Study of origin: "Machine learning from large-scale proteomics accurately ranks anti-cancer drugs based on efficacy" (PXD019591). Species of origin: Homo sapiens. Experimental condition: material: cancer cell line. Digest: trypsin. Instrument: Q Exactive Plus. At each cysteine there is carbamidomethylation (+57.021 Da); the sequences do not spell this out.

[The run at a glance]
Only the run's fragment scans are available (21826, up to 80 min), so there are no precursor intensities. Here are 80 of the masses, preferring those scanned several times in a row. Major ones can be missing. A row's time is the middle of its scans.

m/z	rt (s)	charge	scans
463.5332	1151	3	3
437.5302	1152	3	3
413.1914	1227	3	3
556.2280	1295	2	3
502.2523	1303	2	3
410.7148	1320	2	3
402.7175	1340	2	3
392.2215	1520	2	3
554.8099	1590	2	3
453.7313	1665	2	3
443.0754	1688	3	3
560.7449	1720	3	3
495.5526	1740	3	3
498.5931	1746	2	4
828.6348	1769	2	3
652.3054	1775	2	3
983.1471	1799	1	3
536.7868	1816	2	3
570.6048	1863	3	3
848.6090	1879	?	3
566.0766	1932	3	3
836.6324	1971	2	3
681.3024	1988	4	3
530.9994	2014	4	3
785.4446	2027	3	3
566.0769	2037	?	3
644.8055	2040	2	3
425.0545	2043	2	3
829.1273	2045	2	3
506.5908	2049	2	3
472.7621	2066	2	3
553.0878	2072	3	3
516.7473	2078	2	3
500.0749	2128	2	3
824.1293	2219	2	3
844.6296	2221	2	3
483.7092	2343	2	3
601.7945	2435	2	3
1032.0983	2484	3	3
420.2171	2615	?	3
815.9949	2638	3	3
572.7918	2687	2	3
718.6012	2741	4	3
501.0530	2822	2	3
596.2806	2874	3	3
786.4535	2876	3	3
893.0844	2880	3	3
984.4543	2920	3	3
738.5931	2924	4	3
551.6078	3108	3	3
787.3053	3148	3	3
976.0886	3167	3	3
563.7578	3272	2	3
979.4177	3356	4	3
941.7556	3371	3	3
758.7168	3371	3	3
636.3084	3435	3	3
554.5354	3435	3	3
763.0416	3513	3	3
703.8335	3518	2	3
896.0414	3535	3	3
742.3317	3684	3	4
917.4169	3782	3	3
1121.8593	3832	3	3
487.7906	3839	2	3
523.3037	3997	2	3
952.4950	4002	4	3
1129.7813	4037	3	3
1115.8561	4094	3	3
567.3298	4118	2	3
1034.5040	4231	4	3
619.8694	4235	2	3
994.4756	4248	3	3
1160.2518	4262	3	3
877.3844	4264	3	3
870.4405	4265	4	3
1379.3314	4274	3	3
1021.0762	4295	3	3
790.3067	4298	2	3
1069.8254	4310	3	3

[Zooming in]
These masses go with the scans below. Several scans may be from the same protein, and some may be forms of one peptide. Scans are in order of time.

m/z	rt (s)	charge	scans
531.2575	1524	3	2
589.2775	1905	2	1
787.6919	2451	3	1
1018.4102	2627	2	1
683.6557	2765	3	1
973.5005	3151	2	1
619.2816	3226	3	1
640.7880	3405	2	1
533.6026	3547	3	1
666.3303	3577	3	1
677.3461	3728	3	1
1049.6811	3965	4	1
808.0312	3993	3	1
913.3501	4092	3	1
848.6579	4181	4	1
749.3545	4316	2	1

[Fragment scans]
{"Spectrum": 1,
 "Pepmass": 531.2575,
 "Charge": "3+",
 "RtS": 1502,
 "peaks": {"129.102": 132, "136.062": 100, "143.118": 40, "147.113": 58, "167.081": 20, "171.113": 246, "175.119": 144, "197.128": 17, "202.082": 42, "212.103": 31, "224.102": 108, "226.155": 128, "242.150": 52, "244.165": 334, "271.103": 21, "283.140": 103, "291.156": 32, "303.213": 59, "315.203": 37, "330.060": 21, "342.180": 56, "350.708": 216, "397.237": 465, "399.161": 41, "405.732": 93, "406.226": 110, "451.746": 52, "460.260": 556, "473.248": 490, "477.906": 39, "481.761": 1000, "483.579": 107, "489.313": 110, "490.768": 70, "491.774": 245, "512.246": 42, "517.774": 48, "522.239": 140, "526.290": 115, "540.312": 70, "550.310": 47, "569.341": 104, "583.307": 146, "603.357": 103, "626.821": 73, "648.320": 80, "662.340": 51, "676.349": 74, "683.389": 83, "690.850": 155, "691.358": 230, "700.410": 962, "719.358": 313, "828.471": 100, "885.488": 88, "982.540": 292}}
Ranking:
- LGASNS[Phospho]PGQPNSVKR, very high, 99%
From: RNA-binding protein 25 (RBM25, P49756)
Assigned peaks: y_6 (700.410); y_9 (982.540); b_2 (171.113); y_9 2+ (491.774); y_6 2+ (350.708); y_14-H3PO4 2+ (690.850); y_11-H3PO4 2+ (583.307); y_1 (175.119); y_10-H3PO4 2+ (526.290); y_4 (489.313); y_7-NH3 2+ (406.226); y_5 (603.357); internal PGQ (283.140); y_7 (828.471); y_7-H2O 2+ (405.732); y_8 (885.488); y_6-NH3 (683.389); y_12-H3PO4 2+ (626.821); y_2 (303.213); b_3 (242.150); y_13-H3PO4 2+ (662.340); internal SN (202.082); b_6-H3PO4 (512.246); a_2 (143.118); internal SVK (315.203); internal PN (212.103)

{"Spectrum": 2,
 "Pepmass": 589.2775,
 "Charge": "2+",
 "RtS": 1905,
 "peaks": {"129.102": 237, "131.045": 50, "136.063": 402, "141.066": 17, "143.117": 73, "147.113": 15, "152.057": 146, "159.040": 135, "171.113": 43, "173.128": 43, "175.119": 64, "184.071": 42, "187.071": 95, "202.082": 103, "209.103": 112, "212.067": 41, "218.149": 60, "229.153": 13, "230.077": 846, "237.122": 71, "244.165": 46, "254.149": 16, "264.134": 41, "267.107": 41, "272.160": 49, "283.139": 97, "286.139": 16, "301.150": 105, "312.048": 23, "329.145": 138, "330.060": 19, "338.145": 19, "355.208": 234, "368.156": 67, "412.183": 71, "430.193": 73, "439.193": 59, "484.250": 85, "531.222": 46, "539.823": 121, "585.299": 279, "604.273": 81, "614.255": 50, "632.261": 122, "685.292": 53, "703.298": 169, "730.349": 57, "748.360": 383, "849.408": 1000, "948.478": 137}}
Ranking:
- [Carbamyl]-DAVTYTEHAK, high, 85%
- anything else, very low, 15%
From: Histone H4 (H4C1, P62805)
Assigned peaks: y_7 (849.408); b_2 (230.077); y_6 (748.360); y_5 (585.299); y_1-H2O (129.102); y_3 (355.208); b_3 (329.145); y_8 (948.478); b_1 (159.040); internal HA (209.103); a_3 (301.150); a_2 (202.082); y_4 (484.250); internal AV-CO (143.117); b_4 (430.193); b_4-H2O (412.183); internal TEH (368.156); y_2 (218.149); internal TEHA (439.193); y_6-H2O (730.349); a_1 (131.045); internal AVT (272.160); internal YTEH (531.222); internal AV (171.113); b_2-H2O (212.067); internal EH (267.107); internal EHA (338.145); internal AVT-H2O (254.149); y_1 (147.113)

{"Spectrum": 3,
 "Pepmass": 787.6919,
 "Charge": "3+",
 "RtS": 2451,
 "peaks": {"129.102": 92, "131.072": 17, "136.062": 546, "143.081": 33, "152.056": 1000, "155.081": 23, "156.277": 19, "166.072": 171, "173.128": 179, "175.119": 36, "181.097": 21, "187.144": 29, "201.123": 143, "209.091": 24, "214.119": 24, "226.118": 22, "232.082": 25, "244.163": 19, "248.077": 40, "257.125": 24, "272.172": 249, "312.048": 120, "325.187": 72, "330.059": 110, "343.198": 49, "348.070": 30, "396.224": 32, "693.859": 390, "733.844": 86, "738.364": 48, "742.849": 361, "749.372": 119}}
Ranking: no confident match

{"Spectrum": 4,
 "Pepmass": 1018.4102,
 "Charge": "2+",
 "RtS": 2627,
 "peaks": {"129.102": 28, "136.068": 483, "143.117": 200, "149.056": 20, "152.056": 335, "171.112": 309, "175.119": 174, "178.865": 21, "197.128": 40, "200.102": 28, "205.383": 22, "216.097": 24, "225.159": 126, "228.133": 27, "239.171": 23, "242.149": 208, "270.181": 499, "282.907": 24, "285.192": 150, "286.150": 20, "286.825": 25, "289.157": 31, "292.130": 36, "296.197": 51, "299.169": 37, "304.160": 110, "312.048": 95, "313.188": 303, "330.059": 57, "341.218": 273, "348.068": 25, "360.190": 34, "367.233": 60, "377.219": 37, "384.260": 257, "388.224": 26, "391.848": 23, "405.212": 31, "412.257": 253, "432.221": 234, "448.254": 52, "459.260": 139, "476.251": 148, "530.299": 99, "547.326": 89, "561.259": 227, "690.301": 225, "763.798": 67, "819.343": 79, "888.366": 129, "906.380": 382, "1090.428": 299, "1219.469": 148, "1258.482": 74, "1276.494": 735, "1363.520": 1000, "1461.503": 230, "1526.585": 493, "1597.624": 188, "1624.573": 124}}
Ranking:
- GLVAAYSGES[Phospho]DSEEEQER, high, 90%
- GLVAAYSGESDS[Phospho]EEEQER, very low, 10%
These differ only in where the modification sits.
From: RNA-binding protein 10 (RBM10, P98175)
Assigned peaks under the best match: y_12-H3PO4 (1363.520); y_11-H3PO4 (1276.494); b_3 (270.181); y_13-H3PO4 (1526.585); y_7 (906.380); b_2 (171.112); y_9-H3PO4 (1090.428); b_4 (341.218); a_5 (384.260); b_5 (412.257); y_3 (432.221); y_12 (1461.503); y_4 (561.259); y_5 (690.301); internal VAA (242.149); a_2 (143.117); y_14-H3PO4 (1597.624); y_1 (175.119); y_10-H3PO4 (1219.469); y_7-H2O (888.366); y_13 (1624.573); y_2 (304.160); y_6 (819.343); y_13-H3PO4 2+ (763.798); internal VAAY (405.212); y_2-H2O (286.150)

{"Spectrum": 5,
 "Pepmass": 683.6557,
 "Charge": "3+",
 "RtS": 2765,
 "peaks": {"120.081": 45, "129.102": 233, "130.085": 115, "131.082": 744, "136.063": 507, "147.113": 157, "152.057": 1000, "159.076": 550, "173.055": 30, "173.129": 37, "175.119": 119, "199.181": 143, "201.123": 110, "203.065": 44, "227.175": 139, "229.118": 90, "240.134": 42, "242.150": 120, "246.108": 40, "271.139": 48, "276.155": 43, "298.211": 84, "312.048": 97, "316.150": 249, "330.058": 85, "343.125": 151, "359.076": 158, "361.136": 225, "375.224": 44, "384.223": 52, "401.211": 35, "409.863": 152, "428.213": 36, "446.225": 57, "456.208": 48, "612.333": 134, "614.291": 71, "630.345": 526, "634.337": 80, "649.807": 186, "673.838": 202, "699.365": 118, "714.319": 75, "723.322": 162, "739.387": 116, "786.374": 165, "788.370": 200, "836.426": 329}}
Ranking:
- SASDILQESAIHS[Phospho]PGTVEK, very high, 98%
From: Protein CUSTOS (CUSTOS, Q96C57)
Assigned peaks: a_2 (131.082); b_2 (159.076); y_6 (630.345); y_8-H3PO4 (836.426); internal SDI (316.150); y_1-H2O (129.102); b_4 (361.136); y_14 2+ (788.370); y_13-NH3 2+ (723.322); y_1 (147.113); b_4-H2O (343.125); internal IL-CO (199.181); internal IL (227.175); y_6-H2O (612.333); internal LQ (242.150); y_7-H3PO4 (699.365); y_14-H3PO4 2+ (739.387); y_1-NH3 (130.085); internal TV (201.123); internal DI (229.118); b_5-H2O (456.208); y_3 (375.224); internal SD (203.065); y_2 (276.155); b_3 (246.108); internal TV-CO (173.129)

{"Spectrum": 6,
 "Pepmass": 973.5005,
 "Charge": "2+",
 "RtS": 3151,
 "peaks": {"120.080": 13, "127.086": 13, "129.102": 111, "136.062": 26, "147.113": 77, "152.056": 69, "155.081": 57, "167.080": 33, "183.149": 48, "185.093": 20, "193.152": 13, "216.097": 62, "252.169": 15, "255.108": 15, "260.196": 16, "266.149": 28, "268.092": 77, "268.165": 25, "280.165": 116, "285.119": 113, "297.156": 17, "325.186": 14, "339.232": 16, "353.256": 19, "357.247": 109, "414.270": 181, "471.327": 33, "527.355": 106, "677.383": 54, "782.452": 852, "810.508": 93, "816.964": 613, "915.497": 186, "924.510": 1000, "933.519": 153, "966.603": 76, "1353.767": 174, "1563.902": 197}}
Ranking:
- SQS[Phospho]PINCIRPSVLGPLK, very high, 99%
From: PPP2R1A-PPP2R2A-interacting phosphatase regulator 1 (PABIR1, Q96E09)
Assigned peaks: parent-H3PO4 2+ (924.510); y_14 2+ (782.452); y_15-H3PO4 2+ (816.964); y_14 (1563.902); y_4 (414.270); y_12 (1353.767); b_3-H3PO4 (285.119); y_1-H2O (129.102); y_3 (357.247); y_5 (527.355); y_8 (810.508); y_1 (147.113); y_9 (966.603); b_2 (216.097); internal GP (155.081); y_12 2+ (677.383); internal PS-H2O (167.080); internal LGP (268.165); internal PS (185.093); y_2 (260.196); internal PIN (325.186); internal GP-CO (127.086)

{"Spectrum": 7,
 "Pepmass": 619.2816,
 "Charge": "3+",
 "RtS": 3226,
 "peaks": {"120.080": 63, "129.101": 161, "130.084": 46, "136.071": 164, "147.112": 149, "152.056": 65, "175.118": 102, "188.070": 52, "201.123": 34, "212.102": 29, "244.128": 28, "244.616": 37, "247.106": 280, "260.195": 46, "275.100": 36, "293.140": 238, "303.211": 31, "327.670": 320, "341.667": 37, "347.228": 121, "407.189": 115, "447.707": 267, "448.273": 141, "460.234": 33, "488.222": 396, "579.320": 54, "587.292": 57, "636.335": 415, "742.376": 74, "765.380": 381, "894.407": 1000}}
Ranking:
- [Acetyl]-S[Phospho]YGRPPPDVEGMTSLK, very high, 99%
From: Serine/arginine-rich splicing factor 2 (SRSF2, Q01130)
Assigned peaks: b_8-H3PO4 (894.407); y_6 (636.335); b_4-H3PO4 (488.222); y_7 (765.380); b_8-H3PO4 2+ (447.707); b_5-H3PO4 2+ (293.140); y_1-H2O (129.101); y_1 (147.112); y_4 (448.273); y_3 (347.228); internal PPPD (407.189); y_14 2+ (742.376); y_11 2+ (587.292); y_5 (579.320); y_1-NH3 (130.084); y_2 (260.195); b_6-H3PO4 2+ (341.667); b_4-H3PO4 2+ (244.616); b_2-H3PO4 (275.100); internal SL (201.123)

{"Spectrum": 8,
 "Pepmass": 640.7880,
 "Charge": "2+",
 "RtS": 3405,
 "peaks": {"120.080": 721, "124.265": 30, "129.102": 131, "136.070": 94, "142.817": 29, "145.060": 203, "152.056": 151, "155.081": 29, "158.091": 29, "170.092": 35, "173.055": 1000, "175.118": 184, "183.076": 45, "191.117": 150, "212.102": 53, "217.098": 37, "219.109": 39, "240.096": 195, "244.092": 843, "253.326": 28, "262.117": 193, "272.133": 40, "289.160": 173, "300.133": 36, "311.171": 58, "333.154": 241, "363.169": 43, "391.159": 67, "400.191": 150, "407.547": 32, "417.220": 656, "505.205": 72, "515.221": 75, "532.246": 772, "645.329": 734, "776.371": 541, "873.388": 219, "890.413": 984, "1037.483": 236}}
Ranking: no reliable match

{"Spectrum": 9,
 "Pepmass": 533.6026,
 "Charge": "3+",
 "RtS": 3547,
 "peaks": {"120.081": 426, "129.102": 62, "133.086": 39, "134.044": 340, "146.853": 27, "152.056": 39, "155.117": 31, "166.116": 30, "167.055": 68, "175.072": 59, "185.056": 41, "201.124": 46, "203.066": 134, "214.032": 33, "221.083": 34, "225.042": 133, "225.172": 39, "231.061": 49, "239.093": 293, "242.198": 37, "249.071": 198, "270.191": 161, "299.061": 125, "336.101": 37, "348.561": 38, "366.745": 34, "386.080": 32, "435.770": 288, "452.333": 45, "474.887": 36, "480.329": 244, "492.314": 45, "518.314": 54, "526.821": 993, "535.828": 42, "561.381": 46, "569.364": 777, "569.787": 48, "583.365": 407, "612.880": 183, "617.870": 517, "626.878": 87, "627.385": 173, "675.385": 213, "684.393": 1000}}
Ranking:
- RLPIFSRLS[Phospho]ISDD, very high, 98%
From: mRNA decay activator protein ZFP36L2 (ZFP36L2, P47974) (or a close relative)
Assigned peaks: b_12-H3PO4 2+ (684.393); b_9-H3PO4 2+ (526.821); immonium F (120.081); b_10-H3PO4 2+ (583.365); y_1 (134.044); b_7 2+ (435.770); b_4 (480.329); y_2 (249.071); b_2 (270.191); internal SD (203.066); b_11-H3PO4 2+ (626.878); internal SD-CO (175.072); y_2-H2O (231.061); internal IS (201.124); b_8 2+ (492.314); a_4 (452.333); internal SD-H2O (185.056); a_2 (242.198); y_3 (336.101)

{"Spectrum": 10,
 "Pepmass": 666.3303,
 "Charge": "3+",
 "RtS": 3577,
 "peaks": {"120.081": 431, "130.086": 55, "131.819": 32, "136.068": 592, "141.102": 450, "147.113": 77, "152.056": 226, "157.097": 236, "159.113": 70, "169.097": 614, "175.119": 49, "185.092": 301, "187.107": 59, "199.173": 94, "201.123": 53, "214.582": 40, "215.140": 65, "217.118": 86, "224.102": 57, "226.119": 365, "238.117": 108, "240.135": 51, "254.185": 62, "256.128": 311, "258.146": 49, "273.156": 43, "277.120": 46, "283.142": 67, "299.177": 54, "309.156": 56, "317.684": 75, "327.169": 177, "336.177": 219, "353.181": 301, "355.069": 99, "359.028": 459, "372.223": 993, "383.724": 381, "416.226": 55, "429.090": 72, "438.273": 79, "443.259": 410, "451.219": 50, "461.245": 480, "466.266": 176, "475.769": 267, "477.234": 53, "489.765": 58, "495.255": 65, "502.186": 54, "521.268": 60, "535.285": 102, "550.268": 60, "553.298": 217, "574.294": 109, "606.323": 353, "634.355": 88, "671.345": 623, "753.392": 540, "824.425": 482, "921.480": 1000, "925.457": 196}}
Ranking:
- PSPAISVS[Phospho]VSAPAFYAPQK, moderate, 75%
- PSPAISVSVS[Phospho]APAFYAPQK, very low, 20%
These differ only in where the modification sits.
From: Zyxin (ZYX, Q15942)
Assigned peaks under the best match: y_8 (921.480); y_3 (372.223); internal PA (169.097); y_6 (753.392); y_7 (824.425); y_8 2+ (461.245); internal PA-CO (141.102); immonium F (120.081); y_4 (443.259); internal PQ (226.119); y_5 (606.323); internal SPA (256.128); b_4 (353.181); b_2 (185.092); a_2 (157.097); b_6 (553.298); b_5 (466.266); internal SPA-H2O (238.117); b_6-H2O (535.285); b_7-H2O (634.355); a_5 (438.273); y_1 (147.113); internal SV-CO (159.113); internal PAFYA (550.268); internal SV (187.107); y_1-NH3 (130.086); internal IS (201.123); internal APA (240.135); y_2-NH3 (258.146)

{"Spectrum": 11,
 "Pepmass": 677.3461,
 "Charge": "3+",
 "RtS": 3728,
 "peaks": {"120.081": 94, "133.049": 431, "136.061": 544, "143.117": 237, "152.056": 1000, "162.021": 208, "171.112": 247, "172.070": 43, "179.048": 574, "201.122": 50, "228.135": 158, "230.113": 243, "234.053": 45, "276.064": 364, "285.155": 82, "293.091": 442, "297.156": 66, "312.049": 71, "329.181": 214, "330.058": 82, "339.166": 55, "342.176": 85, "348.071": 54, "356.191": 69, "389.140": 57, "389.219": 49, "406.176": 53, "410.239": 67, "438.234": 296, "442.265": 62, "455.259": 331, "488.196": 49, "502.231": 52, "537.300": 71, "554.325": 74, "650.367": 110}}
Ranking:
- AVGNIVTGDDIQTQVILNC, high, 90%
From: Importin subunit alpha-7 (KPNA6, O60684) (or a close relative)
Assigned peaks: y_1 (179.048); y_2 (293.091); y_2-NH3 (276.064); b_5 (455.259); b_5-NH3 (438.234); b_2 (171.112); internal QT (230.113); a_2 (143.117); internal TQV (329.181); b_3 (228.135); b_4 (342.176); internal GNI (285.155); b_6 (554.325); b_6-NH3 (537.300); internal TQVI (442.265); y_3 (406.176); y_4-NH3 (502.231); internal VT (201.122); internal GN (172.070)

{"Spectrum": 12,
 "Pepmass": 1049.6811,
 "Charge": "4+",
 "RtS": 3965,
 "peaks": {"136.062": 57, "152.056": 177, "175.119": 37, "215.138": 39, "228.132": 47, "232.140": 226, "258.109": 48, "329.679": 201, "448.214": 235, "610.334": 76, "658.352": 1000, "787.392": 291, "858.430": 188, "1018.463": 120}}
Ranking:
- NLS[Phospho]PSQEEAGLEDGVS[Phospho]GEISDTELEQTDSCAEPLSEGR, very low, 10%
- NLS[Phospho]PSQEEAGLEDGVSGEIS[Phospho]DTELEQTDSCAEPLSEGR, very low, 10%
- NLS[Phospho]PS[Phospho]QEEAGLEDGVSGEISDTELEQTDSCAEPLSEGR, very low, 5%
- NLS[Phospho]PSQEEAGLEDGVSGEISDTELEQTDS[Phospho]CAEPLSEGR, very low, 5%
- anything else, moderate, 70%
These differ only in where the modification sits.
From: Poly(A)-specific ribonuclease PARN (PARN, O95453), if the peptide is right
Assigned peaks under the best match: y_6 (658.352); y_7 (787.392); y_4 (448.214); y_2 (232.140); y_6 2+ (329.679); y_8 (858.430); y_9 (1018.463); internal QE (258.109); b_2 (228.132); y_1 (175.119)

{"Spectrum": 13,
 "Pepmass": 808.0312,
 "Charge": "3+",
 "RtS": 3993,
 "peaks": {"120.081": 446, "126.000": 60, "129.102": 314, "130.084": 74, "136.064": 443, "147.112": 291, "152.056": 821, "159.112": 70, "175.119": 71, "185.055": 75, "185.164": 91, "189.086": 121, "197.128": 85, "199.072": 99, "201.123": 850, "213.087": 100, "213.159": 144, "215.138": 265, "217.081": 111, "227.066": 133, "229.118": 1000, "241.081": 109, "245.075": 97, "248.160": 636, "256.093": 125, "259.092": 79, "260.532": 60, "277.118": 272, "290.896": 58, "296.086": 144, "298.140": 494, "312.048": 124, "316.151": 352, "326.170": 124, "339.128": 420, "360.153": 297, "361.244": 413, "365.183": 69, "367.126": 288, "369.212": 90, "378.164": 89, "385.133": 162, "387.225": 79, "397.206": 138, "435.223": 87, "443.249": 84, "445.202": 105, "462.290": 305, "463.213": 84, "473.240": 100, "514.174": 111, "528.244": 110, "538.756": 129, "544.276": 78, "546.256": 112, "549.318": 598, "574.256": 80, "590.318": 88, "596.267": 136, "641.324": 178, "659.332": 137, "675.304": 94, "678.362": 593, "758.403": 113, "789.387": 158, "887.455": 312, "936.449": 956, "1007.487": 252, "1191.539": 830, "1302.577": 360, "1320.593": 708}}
Ranking:
- VESVFETLVEDS[Phospho]AEEESTLTK, very high, 99%
From: Hypoxia up-regulated protein 1 (HYOU1, Q9Y4L1)
Assigned peaks: b_2 (229.118); y_8 (936.449); a_2 (201.123); y_11-H3PO4 (1191.539); y_2 (248.160); y_5 (549.318); y_6 (678.362); b_3-H2O (298.140); immonium F (120.081); y_3 (361.244); b_3 (316.151); y_1-H2O (129.102); b_8-H2O (887.455); y_4 (462.290); internal FET-H2O (360.153); y_1 (147.112); internal FE (277.118); internal TL (215.138); y_9 (1007.487); internal LV (213.159); b_4-H2O (397.206); y_11-H3PO4 2+ (596.267); internal ED-H2O (227.066); y_10-H3PO4 2+ (538.756); internal ST (189.086); internal ES (217.081); internal EE-H2O (241.081); internal ES-H2O (199.072); internal ED (245.075); internal LV-CO (185.164); internal FET (378.164); internal TL-H2O (197.128); internal ETLV (443.249); internal EE (259.092); b_5-H2O (544.276); y_1-NH3 (130.084)

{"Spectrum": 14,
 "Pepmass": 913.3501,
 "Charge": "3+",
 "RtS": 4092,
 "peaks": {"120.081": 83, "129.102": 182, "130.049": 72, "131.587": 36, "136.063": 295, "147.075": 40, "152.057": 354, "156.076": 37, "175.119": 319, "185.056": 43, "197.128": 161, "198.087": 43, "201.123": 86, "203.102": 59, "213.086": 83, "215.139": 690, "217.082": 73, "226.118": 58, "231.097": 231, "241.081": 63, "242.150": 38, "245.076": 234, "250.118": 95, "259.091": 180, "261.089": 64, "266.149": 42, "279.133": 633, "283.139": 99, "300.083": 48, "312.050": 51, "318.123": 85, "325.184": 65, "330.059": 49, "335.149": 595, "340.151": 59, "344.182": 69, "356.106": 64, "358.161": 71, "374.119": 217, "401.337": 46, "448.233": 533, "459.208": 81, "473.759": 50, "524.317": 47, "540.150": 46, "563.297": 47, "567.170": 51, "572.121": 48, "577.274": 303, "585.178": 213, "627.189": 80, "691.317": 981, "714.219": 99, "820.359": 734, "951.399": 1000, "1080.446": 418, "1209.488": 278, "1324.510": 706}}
Ranking:
- SS[Phospho]SDDEEQLTELDEEMENEICR, very low, 35%
- SSS[Phospho]DDEEQLTELDEEMENEICR, very low, 30%
- S[Phospho]SSDDEEQLTELDEEMENEICR, very low, 25%
- SSSDDEEQLT[Phospho]ELDEEMENEICR, very low, 5%
These differ only in where the modification sits.
From: Protein SAAL1 (SAAL1, Q96ER3)
Assigned peaks under the best match: y_7 (951.399); y_5 (691.317); y_6 (820.359); y_10 (1324.510); internal LT (215.139); y_2 (335.149); y_3 (448.233); y_8 (1080.446); y_1 (175.119); y_4 (577.274); y_9 (1209.488); internal DE (245.076); internal TE (231.097); internal DEE (374.119); internal EE (259.091); internal LT-H2O (197.128); y_2-NH3 (318.123); internal TE-H2O (213.086); internal TELD (459.208); internal DE-CO (217.082); internal ELD (358.161); internal LTE (344.182); internal EM (261.089); internal DEE-H2O (356.106); internal EE-H2O (241.081); internal TE-CO (203.102); internal ELD-H2O (340.151); b_5 (572.121); internal QL (242.150)

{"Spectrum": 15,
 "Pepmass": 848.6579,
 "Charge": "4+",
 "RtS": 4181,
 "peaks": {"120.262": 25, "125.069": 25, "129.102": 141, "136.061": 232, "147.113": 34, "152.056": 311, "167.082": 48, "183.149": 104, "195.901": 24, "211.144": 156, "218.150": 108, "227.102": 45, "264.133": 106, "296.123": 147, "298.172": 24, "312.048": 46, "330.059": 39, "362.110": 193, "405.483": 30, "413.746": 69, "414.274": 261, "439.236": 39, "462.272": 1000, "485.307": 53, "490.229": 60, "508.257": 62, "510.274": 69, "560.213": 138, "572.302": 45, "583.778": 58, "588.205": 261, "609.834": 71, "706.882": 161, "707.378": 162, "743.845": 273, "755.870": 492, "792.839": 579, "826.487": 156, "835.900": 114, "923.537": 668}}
Ranking:
- IPPMLS[Phospho]PVHVQDSTDLAPPS[Phospho]PEPPMLAPVAK, moderate, 80%
- IPPMLSPVHVQDS[Phospho]TDLAPPS[Phospho]PEPPMLAPVAK, very low, 5%
- anything else, very low, 15%
These differ only in where the modification sits.
From: Transcription initiation factor TFIID subunit 3 (TAF3, Q5VWG9)
Assigned peaks under the best match: y_9 2+ (462.272); y_9 (923.537); y_14 2+ (755.870); internal PPS[Phospho]PE (588.205); y_4 (414.274); internal PPS[Phospho] (362.110); y_14-H3PO4 2+ M+1 (707.378); y_14-H3PO4 2+ (706.882); b_2 (211.144); y_8 (826.487); y_1-H2O (129.102); y_2 (218.150); a_2 (183.149); y_12-H3PO4 2+ (609.834); internal PPMLA (510.274); y_8 2+ (413.746); y_5 (485.307); internal PE (227.102); b_4 (439.236); y_1 (147.113)

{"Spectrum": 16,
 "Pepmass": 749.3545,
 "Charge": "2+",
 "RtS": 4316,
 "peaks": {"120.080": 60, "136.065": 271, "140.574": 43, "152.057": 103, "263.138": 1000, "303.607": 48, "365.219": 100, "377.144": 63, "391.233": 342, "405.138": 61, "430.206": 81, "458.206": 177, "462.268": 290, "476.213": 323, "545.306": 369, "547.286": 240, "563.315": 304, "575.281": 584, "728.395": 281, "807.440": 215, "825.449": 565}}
Ranking:
- VSS[Phospho]GYVPPPVATPF, low, 45%
- VS[Phospho]SGYVPPPVATPF, low, 45%
These differ only in where the modification sits.
From: Zyxin (ZYX, Q15942)
Assigned peaks under the best match: y_2 (263.138); b_6-H3PO4 (575.281); y_8 (825.449); internal VPPP (391.233); b_5-H3PO4 (476.213); internal PPPVAT (563.315); internal PPPVA (462.268); y_7 (728.395); y_8-H2O (807.440); internal PPVA (365.219); immonium F (120.080)

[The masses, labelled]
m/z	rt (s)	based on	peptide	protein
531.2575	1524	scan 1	LGASNS[Phospho]PGQPNSVKR	RBM25
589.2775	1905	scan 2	[Carbamyl]-DAVTYTEHAK	H4C1
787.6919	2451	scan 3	unknown	-
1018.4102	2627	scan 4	GLVAAYSGES[Phospho]DSEEEQER (site uncertain)	RBM10
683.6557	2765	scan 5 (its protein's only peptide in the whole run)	SASDILQESAIHS[Phospho]PGTVEK	CUSTOS (rests on one peptide)
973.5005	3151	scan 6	SQS[Phospho]PINCIRPSVLGPLK	PABIR1
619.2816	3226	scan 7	[Acetyl]-S[Phospho]YGRPPPDVEGMTSLK	SRSF2
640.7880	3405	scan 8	unknown	-
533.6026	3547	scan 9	RLPIFSRLS[Phospho]ISDD	ZFP36L2 (or a close relative)
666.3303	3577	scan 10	PSPAISVS[Phospho]VSAPAFYAPQK (site uncertain)	ZYX
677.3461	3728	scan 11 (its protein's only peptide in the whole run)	AVGNIVTGDDIQTQVILNC	KPNA6 (or a close relative) (rests on one peptide)
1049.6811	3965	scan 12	NLS[Phospho]PSQEEAGLEDGVS[Phospho]GEISDTELEQTDSCAEPLSEGR (only a guess)	PARN, if the peptide is right
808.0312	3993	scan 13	VESVFETLVEDS[Phospho]AEEESTLTK	HYOU1
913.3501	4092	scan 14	SS[Phospho]SDDEEQLTELDEEMENEICR (site uncertain)	SAAL1
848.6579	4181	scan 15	IPPMLS[Phospho]PVHVQDSTDLAPPS[Phospho]PEPPMLAPVAK (site uncertain)	TAF3
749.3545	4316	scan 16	VSS[Phospho]GYVPPPVATPF (site uncertain)	ZYX

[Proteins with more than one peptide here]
- Scans 10 and 16: 2 peptides of Zyxin (ZYX, Q15942). These scans cover residues 6-24 and 168-181 of its 572 residues.